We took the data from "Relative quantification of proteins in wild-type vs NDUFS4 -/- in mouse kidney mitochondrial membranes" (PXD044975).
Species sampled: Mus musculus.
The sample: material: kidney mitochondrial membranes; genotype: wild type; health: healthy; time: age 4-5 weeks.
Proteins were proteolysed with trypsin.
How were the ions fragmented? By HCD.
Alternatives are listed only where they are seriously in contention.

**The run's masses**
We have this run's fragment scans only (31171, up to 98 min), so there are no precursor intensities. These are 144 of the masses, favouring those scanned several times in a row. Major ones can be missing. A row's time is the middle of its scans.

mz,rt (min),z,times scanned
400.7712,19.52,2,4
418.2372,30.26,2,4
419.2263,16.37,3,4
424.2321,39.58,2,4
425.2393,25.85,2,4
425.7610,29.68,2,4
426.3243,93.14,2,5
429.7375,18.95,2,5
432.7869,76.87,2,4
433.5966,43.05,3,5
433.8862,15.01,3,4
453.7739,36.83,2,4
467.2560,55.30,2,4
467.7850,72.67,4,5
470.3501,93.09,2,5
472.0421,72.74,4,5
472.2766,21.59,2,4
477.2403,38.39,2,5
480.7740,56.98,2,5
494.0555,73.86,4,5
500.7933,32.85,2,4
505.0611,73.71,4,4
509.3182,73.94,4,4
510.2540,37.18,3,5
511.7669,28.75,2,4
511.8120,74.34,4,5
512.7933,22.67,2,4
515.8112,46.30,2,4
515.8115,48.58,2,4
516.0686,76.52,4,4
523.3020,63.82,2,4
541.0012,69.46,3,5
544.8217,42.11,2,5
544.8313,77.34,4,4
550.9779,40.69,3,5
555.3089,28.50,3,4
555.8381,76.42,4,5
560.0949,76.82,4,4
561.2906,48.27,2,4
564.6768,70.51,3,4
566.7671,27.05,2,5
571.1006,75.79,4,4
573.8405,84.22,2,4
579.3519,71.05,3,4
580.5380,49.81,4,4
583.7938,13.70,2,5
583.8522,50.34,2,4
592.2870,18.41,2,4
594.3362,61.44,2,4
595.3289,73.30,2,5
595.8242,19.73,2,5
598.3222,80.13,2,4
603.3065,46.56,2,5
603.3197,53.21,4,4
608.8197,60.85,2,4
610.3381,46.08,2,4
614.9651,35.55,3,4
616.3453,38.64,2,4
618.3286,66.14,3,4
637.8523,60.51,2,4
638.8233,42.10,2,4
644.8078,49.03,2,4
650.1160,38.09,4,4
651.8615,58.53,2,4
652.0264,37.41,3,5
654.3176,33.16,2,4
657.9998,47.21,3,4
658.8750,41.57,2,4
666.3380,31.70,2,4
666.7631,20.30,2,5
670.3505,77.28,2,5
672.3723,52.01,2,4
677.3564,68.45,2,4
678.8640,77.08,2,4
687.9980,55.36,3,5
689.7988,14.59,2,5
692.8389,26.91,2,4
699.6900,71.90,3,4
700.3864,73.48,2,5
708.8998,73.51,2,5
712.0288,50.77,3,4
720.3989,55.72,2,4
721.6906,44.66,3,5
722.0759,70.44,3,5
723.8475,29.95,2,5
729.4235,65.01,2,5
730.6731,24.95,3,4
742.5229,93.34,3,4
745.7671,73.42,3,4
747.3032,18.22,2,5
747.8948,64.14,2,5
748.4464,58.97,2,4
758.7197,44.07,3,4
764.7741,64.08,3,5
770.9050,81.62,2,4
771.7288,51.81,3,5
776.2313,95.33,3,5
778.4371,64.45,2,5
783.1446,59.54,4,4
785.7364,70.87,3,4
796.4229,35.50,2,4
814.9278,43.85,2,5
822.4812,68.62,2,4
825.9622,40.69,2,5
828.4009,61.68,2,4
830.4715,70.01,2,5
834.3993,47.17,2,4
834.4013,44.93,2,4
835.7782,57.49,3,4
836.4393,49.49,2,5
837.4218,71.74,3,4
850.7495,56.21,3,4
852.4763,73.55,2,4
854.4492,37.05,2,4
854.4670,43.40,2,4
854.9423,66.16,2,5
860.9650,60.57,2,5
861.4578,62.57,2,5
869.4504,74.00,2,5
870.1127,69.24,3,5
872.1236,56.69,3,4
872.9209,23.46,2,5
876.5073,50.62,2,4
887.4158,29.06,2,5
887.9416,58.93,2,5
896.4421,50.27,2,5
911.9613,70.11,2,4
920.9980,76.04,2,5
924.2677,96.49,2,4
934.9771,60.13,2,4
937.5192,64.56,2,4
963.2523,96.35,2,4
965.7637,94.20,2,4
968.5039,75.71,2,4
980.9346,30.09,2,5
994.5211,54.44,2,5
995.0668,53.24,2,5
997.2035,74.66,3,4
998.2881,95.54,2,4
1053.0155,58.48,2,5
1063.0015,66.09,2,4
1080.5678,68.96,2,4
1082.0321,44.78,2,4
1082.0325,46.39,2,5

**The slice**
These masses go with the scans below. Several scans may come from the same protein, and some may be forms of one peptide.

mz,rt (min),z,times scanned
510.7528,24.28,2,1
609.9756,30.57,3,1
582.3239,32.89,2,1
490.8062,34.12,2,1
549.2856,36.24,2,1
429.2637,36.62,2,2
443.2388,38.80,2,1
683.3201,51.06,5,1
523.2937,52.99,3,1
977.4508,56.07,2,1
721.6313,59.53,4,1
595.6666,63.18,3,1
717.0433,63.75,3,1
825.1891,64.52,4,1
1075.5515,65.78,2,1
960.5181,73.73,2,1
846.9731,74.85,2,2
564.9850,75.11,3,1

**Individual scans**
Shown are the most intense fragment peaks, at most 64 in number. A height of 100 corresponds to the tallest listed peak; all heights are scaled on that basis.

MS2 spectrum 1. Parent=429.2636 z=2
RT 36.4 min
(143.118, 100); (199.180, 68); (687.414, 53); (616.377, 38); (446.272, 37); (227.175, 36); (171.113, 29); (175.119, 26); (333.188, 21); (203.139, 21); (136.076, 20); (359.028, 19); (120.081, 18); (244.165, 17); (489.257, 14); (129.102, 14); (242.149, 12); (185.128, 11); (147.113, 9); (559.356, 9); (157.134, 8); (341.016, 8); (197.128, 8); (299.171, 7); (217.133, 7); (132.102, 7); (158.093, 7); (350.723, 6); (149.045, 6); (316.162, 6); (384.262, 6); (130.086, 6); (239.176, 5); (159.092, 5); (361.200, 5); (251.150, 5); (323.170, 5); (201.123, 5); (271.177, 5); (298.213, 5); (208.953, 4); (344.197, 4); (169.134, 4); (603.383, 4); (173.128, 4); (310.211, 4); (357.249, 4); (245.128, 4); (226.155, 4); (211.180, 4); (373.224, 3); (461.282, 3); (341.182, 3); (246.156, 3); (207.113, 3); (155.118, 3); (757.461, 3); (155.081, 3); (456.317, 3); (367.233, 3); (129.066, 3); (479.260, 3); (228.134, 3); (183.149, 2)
Call: GLAGLLSAR, almost certain
Source protein: MICOS complex subunit Mic27 (Apool, Q78IK4)
Interpreted peaks: 143.118 [a_2]; 199.180 [internal LL-CO]; 687.414 [y_7]; 616.377 [y_6]; 446.272 [y_4]; 227.175 [internal LL]; 171.113 [b_2]; 175.119 [y_1]; 333.188 [y_3]; 242.149 [b_3]; 185.128 [internal LA]; 559.356 [y_5]; 157.134 [internal LA-CO]; 299.171 [b_4]; 158.093 [y_1-NH3]; 316.162 [y_3-NH3]; 201.123 [internal LS]; 271.177 [y_5-H2O²⁺]; 173.128 [internal LS-CO]; 246.156 [y_2]; 129.066 [internal AG]

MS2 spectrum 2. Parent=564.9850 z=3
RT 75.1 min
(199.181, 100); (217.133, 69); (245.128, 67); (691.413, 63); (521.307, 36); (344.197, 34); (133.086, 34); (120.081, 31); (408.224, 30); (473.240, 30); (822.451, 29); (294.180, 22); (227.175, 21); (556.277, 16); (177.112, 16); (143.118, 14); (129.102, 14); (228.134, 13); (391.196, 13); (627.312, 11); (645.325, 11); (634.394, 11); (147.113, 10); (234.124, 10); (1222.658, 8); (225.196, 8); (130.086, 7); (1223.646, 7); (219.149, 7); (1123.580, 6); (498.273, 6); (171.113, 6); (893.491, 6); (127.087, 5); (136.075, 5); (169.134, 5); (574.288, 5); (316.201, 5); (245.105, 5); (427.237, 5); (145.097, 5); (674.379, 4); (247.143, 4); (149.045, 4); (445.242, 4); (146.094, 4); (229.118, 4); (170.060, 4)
Call: LIPFVETAMGLLNFK, almost certain
Source protein: Citramalyl-CoA lyase, mitochondrial (Clybl, Q8R4N0)
Interpreted peaks: 199.181 [a_2]; 217.133 [internal PF-CO]; 245.128 [internal PF]; 691.413 [y_6]; 521.307 [y_4]; 344.197 [internal PFV]; 120.081 [immonium F]; 408.224 [y_3]; 473.240 [internal PFVE]; 822.451 [y_7]; 294.180 [y_2]; 227.175 [b_2]; 143.118 [internal GL-CO]; 129.102 [y_1-H2O]; 228.134 [internal LN]; 391.196 [y_3-NH3]; 645.325 [internal PFVETA]; 634.394 [y_5]; 147.113 [y_1]; 1222.658 [y_11]; 130.086 [y_1-NH3]; 219.149 [internal FV-CO]; 1123.580 [y_10]; 171.113 [internal GL]; 893.491 [y_8]; 574.288 [internal PFVET]; 247.143 [internal FV]; 229.118 [internal VE]

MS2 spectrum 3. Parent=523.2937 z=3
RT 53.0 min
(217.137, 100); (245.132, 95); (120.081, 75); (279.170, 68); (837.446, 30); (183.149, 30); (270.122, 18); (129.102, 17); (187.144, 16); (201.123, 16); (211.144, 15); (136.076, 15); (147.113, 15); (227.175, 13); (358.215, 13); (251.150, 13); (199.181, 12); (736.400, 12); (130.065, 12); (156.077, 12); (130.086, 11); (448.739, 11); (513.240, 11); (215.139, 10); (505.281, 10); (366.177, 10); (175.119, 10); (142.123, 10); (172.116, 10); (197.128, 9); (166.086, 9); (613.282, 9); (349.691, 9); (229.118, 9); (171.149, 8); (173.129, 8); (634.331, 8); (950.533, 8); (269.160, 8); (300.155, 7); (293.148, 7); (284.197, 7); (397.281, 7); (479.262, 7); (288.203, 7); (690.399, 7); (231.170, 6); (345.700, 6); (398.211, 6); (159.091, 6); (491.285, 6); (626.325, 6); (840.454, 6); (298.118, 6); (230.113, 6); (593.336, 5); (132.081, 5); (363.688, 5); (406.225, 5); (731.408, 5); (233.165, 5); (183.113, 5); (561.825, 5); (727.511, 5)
Call: KGDFVALFPPLIHN, about even
Source protein: Cytochrome P450 7B1 (Cyp7b1, Q60991), if the peptide is right
Interpreted peaks: 120.081 [immonium F]; 837.446 [y_7]; 270.122 [y_2]; 366.177 [y_3-NH3]; 950.533 [y_8]; 479.262 [y_4-NH3]; 690.399 [y_6]; 345.700 [y_6²⁺]; 593.336 [y_5]; 731.408 [b_7]

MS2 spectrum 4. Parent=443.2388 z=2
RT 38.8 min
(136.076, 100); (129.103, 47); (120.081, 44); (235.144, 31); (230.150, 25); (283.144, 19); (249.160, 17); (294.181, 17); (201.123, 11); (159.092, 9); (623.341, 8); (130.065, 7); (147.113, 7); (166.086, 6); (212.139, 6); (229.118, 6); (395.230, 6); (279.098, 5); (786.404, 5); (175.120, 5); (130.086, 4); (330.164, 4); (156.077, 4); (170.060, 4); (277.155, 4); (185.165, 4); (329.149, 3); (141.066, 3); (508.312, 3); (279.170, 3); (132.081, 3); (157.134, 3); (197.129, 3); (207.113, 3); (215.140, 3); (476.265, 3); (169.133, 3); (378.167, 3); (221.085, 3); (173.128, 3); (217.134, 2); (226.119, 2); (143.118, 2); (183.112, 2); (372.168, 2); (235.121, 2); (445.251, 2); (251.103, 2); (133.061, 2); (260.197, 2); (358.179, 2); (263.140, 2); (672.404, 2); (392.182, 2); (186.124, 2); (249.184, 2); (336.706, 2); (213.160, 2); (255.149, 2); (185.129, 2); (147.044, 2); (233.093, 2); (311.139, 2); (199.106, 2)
Call: VYDLTKF, highly likely
Source protein: Cytochrome b5 (Cyb5a, P56395)
Interpreted peaks: 136.076 [immonium Y]; 120.081 [immonium F]; 235.144 [a_2]; 230.150 [internal TK]; 294.181 [y_2]; 201.123 [internal DL-CO]; 623.341 [y_5]; 166.086 [y_1]; 212.139 [internal TK-H2O]; 229.118 [internal DL]; 395.230 [y_3]; 279.098 [internal YD]; 786.404 [y_6]; 330.164 [internal DLT]; 277.155 [y_2-NH3]; 508.312 [y_4]; 197.129 [internal LT-H2O]; 215.140 [internal LT]; 378.167 [b_3]; 251.103 [internal YD-CO]; 263.140 [b_2]; 392.182 [internal YDL]

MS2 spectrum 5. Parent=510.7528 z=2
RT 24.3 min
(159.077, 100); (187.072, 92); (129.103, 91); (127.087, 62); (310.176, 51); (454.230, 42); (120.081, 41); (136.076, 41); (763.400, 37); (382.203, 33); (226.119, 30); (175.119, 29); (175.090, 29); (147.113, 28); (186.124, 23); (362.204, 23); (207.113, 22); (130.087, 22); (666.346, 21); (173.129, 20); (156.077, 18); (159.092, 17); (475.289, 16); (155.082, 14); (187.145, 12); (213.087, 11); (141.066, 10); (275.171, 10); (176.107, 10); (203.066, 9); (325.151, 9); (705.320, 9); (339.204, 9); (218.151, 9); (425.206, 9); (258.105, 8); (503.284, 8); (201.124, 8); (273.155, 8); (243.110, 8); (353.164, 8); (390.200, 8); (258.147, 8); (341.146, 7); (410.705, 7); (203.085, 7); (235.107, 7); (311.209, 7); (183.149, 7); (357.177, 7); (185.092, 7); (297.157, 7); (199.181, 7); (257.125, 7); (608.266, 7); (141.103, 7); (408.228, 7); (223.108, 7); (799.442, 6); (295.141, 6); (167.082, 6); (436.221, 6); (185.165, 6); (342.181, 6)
Call: DAAPGALDYK, almost certain
Source protein: Alpha-actinin-4 (Actn4, P57780)
Interpreted peaks: 159.077 [a_2]; 187.072 [b_2]; 129.103 [y_1-H2O]; 310.176 [y_2]; 454.230 [internal PGALD]; 136.076 [immonium Y]; 763.400 [y_7]; 382.203 [y_7²⁺]; 226.119 [internal APG]; 147.113 [y_1]; 130.087 [y_1-NH3]; 666.346 [y_6]; 339.204 [internal PGAL]; 425.206 [y_3]; 357.177 [internal GALD]; 297.157 [internal AAPG]

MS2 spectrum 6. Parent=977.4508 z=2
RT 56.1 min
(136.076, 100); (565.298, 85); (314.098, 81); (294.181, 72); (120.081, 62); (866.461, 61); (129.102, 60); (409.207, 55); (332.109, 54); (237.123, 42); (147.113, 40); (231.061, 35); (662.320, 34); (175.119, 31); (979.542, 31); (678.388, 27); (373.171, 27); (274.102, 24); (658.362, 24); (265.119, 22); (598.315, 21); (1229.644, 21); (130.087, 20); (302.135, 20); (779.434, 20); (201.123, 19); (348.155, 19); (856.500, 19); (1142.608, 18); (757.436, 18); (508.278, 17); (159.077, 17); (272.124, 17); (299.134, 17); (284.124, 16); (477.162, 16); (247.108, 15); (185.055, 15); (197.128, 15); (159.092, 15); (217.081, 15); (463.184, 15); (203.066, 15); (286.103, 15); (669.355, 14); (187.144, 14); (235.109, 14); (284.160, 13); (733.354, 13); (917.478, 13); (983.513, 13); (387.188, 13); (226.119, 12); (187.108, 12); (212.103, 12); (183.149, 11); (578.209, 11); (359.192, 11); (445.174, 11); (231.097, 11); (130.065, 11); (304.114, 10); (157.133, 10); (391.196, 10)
Call: DDTYTESYISTIGVDFK, almost certain
Source protein: Ras-related protein Rab-1A (Rab1a, P62821) (or a close relative)
Interpreted peaks: 136.076 [immonium Y]; 565.298 [y_5]; 314.098 [b_3-H2O]; 294.181 [y_2]; 120.081 [immonium F]; 866.461 [y_8]; 129.102 [y_1-H2O]; 409.207 [y_3]; 332.109 [b_3]; 237.123 [internal TY-CO]; 147.113 [y_1]; 231.061 [b_2]; 979.542 [y_9]; 678.388 [y_6]; 265.119 [internal TY]; 1229.644 [y_11]; 130.087 [y_1-NH3]; 779.434 [y_7]; 201.123 [internal IS]; 1142.608 [y_10]; 508.278 [y_4]; 272.124 [internal GVD]; 477.162 [b_4-H2O]; 247.108 [internal TY-H2O]; 217.081 [internal DT]; 203.066 [a_2]; 578.209 [b_5-H2O]; 359.192 [internal STIG]; 231.097 [internal TE]; 304.114 [a_3]; 391.196 [y_3-H2O]

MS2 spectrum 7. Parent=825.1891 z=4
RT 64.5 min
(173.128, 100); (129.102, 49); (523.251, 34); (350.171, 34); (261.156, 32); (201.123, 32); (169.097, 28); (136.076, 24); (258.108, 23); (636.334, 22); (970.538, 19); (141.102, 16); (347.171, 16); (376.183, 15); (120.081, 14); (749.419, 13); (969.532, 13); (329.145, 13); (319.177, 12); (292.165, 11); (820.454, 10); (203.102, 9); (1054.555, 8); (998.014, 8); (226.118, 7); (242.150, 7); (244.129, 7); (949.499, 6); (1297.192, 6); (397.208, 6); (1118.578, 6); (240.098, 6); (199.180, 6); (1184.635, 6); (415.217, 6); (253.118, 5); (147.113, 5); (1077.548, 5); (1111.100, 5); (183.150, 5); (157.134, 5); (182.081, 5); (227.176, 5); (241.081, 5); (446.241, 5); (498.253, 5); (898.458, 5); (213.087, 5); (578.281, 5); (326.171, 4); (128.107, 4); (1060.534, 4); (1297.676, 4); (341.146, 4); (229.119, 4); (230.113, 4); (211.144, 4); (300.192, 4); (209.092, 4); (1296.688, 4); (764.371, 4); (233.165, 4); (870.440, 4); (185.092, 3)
Call: SIVDYKPSLDLLEQQHQLIQEALIFDNK, almost certain
Source protein: Alpha-actinin-4 (Actn4, P57780)
Interpreted peaks: 173.128 [a_2]; 129.102 [y_1-H2O]; 523.251 [y_4]; 261.156 [y_2]; 201.123 [b_2]; 136.076 [immonium Y]; 258.108 [internal EQ]; 636.334 [y_5]; 376.183 [y_3]; 120.081 [immonium F]; 749.419 [y_6]; 329.145 [internal QEA]; 292.165 [internal YK]; 820.454 [y_7]; 1054.555 [b_18²⁺]; 998.014 [b_17²⁺]; 242.150 [internal QL]; 244.129 [y_2-NH3]; 949.499 [y_8]; 1297.192 [y_22²⁺ iso1]; 397.208 [b_4-H2O]; 1118.578 [b_10]; 240.098 [internal EQ-H2O]; 199.180 [internal LL-CO]; 415.217 [b_4]; 147.113 [y_1]; 1077.548 [y_9]; 1111.100 [b_19²⁺]; 227.176 [internal LL]; 578.281 [b_5]; 1060.534 [y_9-NH3]; 229.119 [internal LD]; 230.113 [internal EQ-CO]; 300.192 [b_3]; 1296.688 [y_22²⁺]; 185.092 [internal PS]

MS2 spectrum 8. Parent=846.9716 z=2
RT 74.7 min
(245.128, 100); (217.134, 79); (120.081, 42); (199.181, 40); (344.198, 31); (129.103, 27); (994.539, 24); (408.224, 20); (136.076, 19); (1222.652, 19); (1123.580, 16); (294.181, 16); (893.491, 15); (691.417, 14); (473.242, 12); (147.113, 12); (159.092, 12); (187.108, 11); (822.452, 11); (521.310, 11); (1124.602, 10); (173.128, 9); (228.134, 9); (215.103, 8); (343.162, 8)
Same neutral mass as scan 2, at another charge and at about the same time. Recurring here: that scan's y_2, y_3, y_4, y_6, y_7, y_8, y_10 and y_11.
Call: LIPFVETAMGLLNFK, almost certain
Source protein: Citramalyl-CoA lyase, mitochondrial (Clybl, Q8R4N0)
Interpreted peaks: 245.128 [internal PF]; 217.134 [internal PF-CO]; 120.081 [immonium F]; 199.181 [a_2]; 344.198 [internal PFV]; 129.103 [y_1-H2O]; 994.539 [y_9]; 408.224 [y_3]; 1222.652 [y_11]; 1123.580 [y_10]; 294.181 [y_2]; 893.491 [y_8]; 691.417 [y_6]; 473.242 [internal PFVE]; 147.113 [y_1]; 822.452 [y_7]; 521.310 [y_4]; 228.134 [internal LN]

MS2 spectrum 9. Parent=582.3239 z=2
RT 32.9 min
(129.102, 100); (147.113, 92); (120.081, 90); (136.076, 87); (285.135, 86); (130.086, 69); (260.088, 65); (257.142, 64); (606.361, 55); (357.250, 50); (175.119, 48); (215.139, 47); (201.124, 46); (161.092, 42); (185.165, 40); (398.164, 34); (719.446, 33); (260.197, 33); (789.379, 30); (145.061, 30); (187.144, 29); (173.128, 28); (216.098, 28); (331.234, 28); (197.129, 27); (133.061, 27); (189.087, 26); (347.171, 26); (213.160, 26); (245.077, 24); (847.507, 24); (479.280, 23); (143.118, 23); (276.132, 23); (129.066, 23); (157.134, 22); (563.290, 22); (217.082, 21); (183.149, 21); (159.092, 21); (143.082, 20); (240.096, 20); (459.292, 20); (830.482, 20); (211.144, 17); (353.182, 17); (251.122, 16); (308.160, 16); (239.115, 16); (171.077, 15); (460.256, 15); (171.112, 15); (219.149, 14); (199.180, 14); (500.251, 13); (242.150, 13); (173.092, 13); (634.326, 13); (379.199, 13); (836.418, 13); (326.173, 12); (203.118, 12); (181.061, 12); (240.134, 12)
Call: TSQQIFQAIK, almost certain
Source protein: MICOS complex subunit Mic27 (Apool, Q78IK4)
Interpreted peaks: 129.102 [y_1-H2O]; 147.113 [y_1]; 120.081 [immonium F]; 130.086 [y_1-NH3]; 606.361 [y_5]; 161.092 [a_2]; 719.446 [y_6]; 260.197 [y_2]; 331.234 [y_3]; 189.087 [b_2]; 347.171 [internal FQA]; 847.507 [y_7]; 459.292 [y_4]; 830.482 [y_7-NH3]; 171.077 [b_2-H2O]; 460.256 [internal IFQA]

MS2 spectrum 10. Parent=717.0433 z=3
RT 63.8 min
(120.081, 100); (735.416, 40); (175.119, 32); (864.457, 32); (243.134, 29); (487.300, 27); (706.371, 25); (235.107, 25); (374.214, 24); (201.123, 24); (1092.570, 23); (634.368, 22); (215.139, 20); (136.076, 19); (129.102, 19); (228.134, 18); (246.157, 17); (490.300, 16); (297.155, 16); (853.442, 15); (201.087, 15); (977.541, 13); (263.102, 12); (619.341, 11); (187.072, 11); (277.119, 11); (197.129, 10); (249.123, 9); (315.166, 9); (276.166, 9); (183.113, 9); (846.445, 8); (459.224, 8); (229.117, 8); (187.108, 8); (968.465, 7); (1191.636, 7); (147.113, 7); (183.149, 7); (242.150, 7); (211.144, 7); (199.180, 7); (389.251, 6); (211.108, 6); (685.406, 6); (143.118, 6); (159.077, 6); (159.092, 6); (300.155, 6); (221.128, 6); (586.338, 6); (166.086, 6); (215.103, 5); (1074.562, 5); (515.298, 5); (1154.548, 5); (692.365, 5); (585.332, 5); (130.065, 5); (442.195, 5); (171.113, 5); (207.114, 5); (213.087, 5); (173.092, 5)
Call: INSVSSGLAEVDLETFLQAR, almost certain
Source protein: Citramalyl-CoA lyase, mitochondrial (Clybl, Q8R4N0)
Interpreted peaks: 120.081 [immonium F]; 735.416 [y_6]; 175.119 [y_1]; 864.457 [y_7]; 243.134 [internal LE]; 487.300 [y_4]; 374.214 [y_3]; 201.123 [internal EV-CO]; 1092.570 [y_9]; 634.368 [y_5]; 215.139 [internal LE-CO]; 228.134 [b_2]; 246.157 [y_2]; 297.155 [b_3-H2O]; 201.087 [internal AE]; 977.541 [y_8]; 249.123 [internal TF]; 315.166 [b_3]; 846.445 [y_7-H2O]; 229.117 [internal EV]; 187.108 [internal SV]; 1191.636 [y_10]; 242.150 [internal LQ]; 211.108 [b_2-NH3]; 143.118 [internal GL-CO]; 300.155 [internal AEV]; 221.128 [internal TF-CO]; 215.103 [internal VD]; 1074.562 [y_9-H2O]; 171.113 [internal GL]; 173.092 [internal AE-CO]

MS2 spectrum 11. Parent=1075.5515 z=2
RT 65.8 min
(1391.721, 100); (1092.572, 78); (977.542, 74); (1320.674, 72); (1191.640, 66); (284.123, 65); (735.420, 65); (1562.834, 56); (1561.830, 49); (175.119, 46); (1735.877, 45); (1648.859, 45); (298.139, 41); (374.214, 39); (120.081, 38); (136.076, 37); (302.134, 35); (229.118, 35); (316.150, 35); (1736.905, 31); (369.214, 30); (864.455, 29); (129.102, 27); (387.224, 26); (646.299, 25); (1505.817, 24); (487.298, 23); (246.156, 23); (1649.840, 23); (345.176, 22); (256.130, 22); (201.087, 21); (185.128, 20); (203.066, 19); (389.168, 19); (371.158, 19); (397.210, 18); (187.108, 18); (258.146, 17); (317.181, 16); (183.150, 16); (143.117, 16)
Against scan 10, this peptide measures about 0.98 Da heavier. Recurring here: that scan's y_2, y_3, y_4, y_6, y_7, y_8, y_9 and y_10. Shifted by that mass: scan 10's b_2 to 229.118, b_3 to 316.150.
Call: IN[+0.9840]SVSSGLAEVDLETFLQAR, highly likely
Source protein: Citramalyl-CoA lyase, mitochondrial (Clybl, Q8R4N0)
Interpreted peaks: 1391.721 [y_12]; 1092.572 [y_9]; 977.542 [y_8]; 1320.674 [y_11]; 1191.640 [y_10]; 284.123 [internal N[+0.9840]SV-H2O]; 735.420 [y_6]; 1562.834 [y_14 iso1]; 1561.830 [y_14]; 175.119 [y_1]; 1735.877 [y_16]; 1648.859 [y_15]; 298.139 [b_3-H2O]; 374.214 [y_3]; 120.081 [immonium F]; 302.134 [internal N[+0.9840]SV]; 229.118 [b_2]; 316.150 [b_3]; 864.455 [y_7]; 646.299 [b_7]; 487.298 [y_4]; 246.156 [y_2]; 345.176 [internal SSGL]; 201.087 [internal AE]; 185.128 [internal LA]; 203.066 [internal N[+0.9840]S]; 389.168 [internal N[+0.9840]SVS]; 397.210 [b_4-H2O]; 187.108 [internal SV]; 258.146 [internal SGL]

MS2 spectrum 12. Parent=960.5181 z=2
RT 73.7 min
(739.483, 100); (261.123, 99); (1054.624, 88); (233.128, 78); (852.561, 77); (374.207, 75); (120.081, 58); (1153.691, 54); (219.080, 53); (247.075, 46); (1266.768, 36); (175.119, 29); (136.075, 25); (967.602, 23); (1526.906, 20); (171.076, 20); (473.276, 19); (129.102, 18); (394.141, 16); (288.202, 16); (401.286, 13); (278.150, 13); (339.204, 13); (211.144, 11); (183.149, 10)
Call: DMFPYLVSDIPIQLLR, almost certain
Source protein: Cytochrome P450 7B1 (Cyp7b1, Q60991)
Interpreted peaks: 739.483 [y_6]; 261.123 [internal PY]; 1054.624 [y_9]; 233.128 [internal PY-CO]; 852.561 [y_7]; 374.207 [internal PYL]; 120.081 [immonium F]; 1153.691 [y_10]; 219.080 [a_2]; 247.075 [b_2]; 1266.768 [y_11]; 175.119 [y_1]; 136.075 [immonium Y]; 967.602 [y_8]; 1526.906 [y_13]; 473.276 [internal PYLV]; 394.141 [b_3]; 288.202 [y_2]; 401.286 [y_3]; 339.204 [internal PIQ]; 211.144 [internal IP]; 183.149 [internal IP-CO]

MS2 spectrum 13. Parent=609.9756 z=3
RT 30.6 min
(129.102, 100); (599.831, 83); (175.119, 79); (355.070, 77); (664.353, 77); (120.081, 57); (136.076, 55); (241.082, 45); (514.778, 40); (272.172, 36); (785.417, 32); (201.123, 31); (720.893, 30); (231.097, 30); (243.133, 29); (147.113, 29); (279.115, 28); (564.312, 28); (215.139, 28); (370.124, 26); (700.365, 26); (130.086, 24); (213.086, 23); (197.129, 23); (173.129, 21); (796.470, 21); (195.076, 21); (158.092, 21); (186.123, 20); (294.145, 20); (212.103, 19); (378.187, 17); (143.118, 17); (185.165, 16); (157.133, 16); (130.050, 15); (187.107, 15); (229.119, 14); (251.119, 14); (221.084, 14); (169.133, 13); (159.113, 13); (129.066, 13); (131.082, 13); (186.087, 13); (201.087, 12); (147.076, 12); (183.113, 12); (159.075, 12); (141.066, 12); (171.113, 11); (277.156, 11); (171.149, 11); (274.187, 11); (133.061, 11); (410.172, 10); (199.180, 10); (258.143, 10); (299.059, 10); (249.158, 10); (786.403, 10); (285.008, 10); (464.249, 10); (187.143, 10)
Call: EEELEAVTARPEAVER, almost certain
Source protein: Bcl-2-like protein 13 (Bcl2l13, P59017)
Interpreted peaks: 599.831 [y_11²⁺]; 175.119 [y_1]; 664.353 [y_12²⁺]; 241.082 [b_2-H2O]; 514.778 [y_9²⁺]; 785.417 [y_14²⁺]; 720.893 [y_13²⁺]; 231.097 [a_2]; 564.312 [y_10²⁺]; 370.124 [b_3-H2O]; 700.365 [y_6]; 158.092 [y_1-NH3]

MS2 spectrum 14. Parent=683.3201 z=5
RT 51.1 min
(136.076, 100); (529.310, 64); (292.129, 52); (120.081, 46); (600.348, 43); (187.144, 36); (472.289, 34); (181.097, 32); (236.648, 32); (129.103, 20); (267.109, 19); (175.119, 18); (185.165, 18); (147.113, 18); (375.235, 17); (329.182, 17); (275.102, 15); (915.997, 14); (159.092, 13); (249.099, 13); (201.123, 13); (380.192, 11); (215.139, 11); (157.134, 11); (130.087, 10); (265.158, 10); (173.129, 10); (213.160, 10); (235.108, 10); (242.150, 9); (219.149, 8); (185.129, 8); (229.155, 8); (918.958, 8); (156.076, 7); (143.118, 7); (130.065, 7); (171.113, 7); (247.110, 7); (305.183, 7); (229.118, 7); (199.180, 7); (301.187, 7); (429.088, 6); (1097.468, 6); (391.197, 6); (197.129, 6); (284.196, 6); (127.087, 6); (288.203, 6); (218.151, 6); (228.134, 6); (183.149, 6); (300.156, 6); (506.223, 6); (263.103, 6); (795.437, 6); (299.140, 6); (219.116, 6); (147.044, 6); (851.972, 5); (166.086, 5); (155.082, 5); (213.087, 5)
Call: unassigned

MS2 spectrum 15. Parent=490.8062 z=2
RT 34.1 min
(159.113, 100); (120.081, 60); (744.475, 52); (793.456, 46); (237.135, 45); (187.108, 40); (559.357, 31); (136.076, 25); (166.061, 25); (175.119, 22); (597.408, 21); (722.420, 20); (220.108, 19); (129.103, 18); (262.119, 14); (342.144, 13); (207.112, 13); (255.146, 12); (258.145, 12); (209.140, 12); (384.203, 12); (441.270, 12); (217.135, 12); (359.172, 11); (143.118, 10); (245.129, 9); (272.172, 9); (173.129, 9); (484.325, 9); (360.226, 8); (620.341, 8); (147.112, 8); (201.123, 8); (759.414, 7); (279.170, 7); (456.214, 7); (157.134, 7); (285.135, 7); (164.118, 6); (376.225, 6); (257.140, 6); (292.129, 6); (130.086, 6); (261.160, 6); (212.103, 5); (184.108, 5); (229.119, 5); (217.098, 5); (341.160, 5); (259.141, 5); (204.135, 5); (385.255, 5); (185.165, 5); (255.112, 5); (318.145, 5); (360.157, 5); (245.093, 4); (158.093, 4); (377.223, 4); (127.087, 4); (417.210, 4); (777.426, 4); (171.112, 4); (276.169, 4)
Call: VHFLVIPR, almost certain
Source protein: Adenosine 5'-monophosphoramidase HINT2 (Hint2, Q9D0S9)
Interpreted peaks: 120.081 [immonium F]; 744.475 [y_6]; 237.135 [b_2]; 175.119 [y_1]; 597.408 [y_5]; 255.146 [y_2-NH3]; 209.140 [a_2]; 384.203 [b_3]; 441.270 [y_7²⁺]; 272.172 [y_2]; 484.325 [y_4]; 360.226 [internal FLV]; 385.255 [y_3]; 158.093 [y_1-NH3]

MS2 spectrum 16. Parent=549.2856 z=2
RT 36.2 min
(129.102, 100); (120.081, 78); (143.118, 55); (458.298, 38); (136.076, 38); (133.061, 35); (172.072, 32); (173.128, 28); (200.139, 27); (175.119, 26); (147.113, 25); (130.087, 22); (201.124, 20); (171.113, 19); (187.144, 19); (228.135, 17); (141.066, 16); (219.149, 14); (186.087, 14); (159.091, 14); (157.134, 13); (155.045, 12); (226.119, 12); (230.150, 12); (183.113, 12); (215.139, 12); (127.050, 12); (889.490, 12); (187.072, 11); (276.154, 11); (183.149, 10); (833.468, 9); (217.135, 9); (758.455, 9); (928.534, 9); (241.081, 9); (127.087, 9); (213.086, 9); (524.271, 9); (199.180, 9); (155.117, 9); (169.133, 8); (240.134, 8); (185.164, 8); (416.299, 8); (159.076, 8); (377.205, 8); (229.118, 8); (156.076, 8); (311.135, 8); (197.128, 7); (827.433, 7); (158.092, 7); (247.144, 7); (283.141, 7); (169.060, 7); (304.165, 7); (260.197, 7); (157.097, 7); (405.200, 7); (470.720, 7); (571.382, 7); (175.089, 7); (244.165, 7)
Call: GNVGFVFTKE, more likely than not
Source protein: Large ribosomal subunit protein uL10 (Rplp0, P14869), if the peptide is right
Interpreted peaks: 120.081 [immonium F]; 172.072 [b_2]; 155.045 [b_2-NH3]; 276.154 [y_2]; 524.271 [y_4]; 377.205 [y_3]; 311.135 [b_4-NH3]; 827.433 [y_7]

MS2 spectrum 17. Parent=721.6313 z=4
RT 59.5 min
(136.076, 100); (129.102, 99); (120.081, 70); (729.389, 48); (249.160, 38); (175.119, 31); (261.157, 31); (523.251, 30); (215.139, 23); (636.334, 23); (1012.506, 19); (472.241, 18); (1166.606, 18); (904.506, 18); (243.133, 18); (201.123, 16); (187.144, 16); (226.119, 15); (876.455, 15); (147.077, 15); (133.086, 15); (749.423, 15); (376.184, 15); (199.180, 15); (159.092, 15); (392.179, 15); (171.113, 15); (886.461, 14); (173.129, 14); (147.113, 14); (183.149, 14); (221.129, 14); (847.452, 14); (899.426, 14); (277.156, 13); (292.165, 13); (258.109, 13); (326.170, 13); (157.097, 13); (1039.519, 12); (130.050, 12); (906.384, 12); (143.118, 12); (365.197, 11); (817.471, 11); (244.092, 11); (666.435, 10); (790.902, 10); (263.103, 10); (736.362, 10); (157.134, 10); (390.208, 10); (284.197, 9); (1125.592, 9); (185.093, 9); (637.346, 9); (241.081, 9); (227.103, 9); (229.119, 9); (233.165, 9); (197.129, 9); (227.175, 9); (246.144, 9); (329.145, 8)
Compared with scan 7, the neutral mass is about 414.23 Da lighter. Recurring here: scan 7's y_1, y_2, y_3, y_4, y_5 and y_6. Moved by the same mass, divided by the ion's charge: that scan's b_17²⁺ to 790.902 (b_13²⁺ here), b_18²⁺ to 847.452 (b_14²⁺ here).
Call: YKPSLDLLEQQHQLIQEALIFDNK, highly likely
Source protein: Alpha-actinin-4 (Actn4, P57780)
Interpreted peaks: 136.076 [immonium Y]; 129.102 [y_1-H2O]; 120.081 [immonium F]; 261.157 [y_2]; 523.251 [y_4]; 636.334 [y_5]; 749.423 [y_6]; 376.184 [y_3]; 147.113 [y_1]; 847.452 [b_14²⁺]; 292.165 [b_2]; 790.902 [b_13²⁺]; 329.145 [internal QEA]

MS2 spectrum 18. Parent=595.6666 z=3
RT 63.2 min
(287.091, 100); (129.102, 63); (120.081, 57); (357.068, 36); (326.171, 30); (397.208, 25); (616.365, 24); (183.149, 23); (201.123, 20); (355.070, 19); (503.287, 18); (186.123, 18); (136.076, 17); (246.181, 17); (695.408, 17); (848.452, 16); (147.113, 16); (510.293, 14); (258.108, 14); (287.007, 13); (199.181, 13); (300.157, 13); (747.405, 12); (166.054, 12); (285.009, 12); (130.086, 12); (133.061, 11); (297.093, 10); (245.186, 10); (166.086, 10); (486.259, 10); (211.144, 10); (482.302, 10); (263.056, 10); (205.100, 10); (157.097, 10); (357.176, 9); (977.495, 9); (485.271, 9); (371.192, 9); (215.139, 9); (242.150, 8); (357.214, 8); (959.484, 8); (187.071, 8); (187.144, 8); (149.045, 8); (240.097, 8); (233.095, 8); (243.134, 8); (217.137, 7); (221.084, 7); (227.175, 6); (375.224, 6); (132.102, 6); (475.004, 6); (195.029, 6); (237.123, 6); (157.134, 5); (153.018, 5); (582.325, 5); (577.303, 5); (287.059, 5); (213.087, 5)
Call: GKPLDALLETMIQEVK, almost certain
Source protein: Cytochrome P450 7B1 (Cyp7b1, Q60991)
Interpreted peaks: 129.102 [y_1-H2O]; 326.171 [internal PLD]; 397.208 [internal PLDA]; 616.365 [y_5]; 503.287 [y_4]; 186.123 [b_2]; 246.181 [y_2]; 695.408 [b_7]; 848.452 [y_7]; 147.113 [y_1]; 510.293 [internal PLDAL]; 300.157 [internal LDA]; 747.405 [y_6]; 130.086 [y_1-NH3]; 486.259 [y_4-NH3]; 357.176 [internal QEV]; 977.495 [y_8]; 485.271 [y_4-H2O]; 371.192 [internal IQE]; 357.214 [y_3-H2O]; 959.484 [y_8-H2O]; 375.224 [y_3]; 582.325 [b_6]

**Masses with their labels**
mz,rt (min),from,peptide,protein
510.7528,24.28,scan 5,DAAPGALDYK,Actn4
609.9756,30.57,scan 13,EEELEAVTARPEAVER,Bcl2l13
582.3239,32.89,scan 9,TSQQIFQAIK,Apool
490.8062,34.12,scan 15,VHFLVIPR,Hint2
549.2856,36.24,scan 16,GNVGFVFTKE (uncertain),"Rplp0, if the peptide is right"
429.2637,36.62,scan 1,GLAGLLSAR,Apool
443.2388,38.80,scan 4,VYDLTKF,Cyb5a
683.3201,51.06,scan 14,not assigned,-
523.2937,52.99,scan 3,KGDFVALFPPLIHN (uncertain),"Cyp7b1, if the peptide is right"
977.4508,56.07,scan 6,DDTYTESYISTIGVDFK,Rab1a (or a close relative)
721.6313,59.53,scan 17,YKPSLDLLEQQHQLIQEALIFDNK,Actn4
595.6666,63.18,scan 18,GKPLDALLETMIQEVK,Cyp7b1
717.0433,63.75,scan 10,INSVSSGLAEVDLETFLQAR,Clybl
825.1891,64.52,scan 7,SIVDYKPSLDLLEQQHQLIQEALIFDNK,Actn4
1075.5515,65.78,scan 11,IN[+0.9840]SVSSGLAEVDLETFLQAR,Clybl
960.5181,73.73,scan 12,DMFPYLVSDIPIQLLR,Cyp7b1
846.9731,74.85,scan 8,LIPFVETAMGLLNFK,Clybl
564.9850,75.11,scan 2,LIPFVETAMGLLNFK,Clybl

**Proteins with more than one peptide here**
- Scans 1 and 9: 2 peptides of MICOS complex subunit Mic27 (Apool, Q78IK4). These scans cover residues 122-130 and 171-180 of its 265 residues.
- Scans 2, 8, 10 and 11: 2 peptides of Citramalyl-CoA lyase, mitochondrial (Clybl, Q8R4N0). These scans cover residues 106-125 and 164-178 of its 338 residues.
- Scans 5, 7 and 17: 3 peptides of Alpha-actinin-4 (Actn4, P57780). These scans cover residues 697-724 and 891-900 of its 912 residues.
- Scans 12 and 18: 2 peptides of Cytochrome P450 7B1 (Cyp7b1, Q60991). These scans cover residues 145-160 and 219-234 of its 507 residues. Scan 3 may belong here too.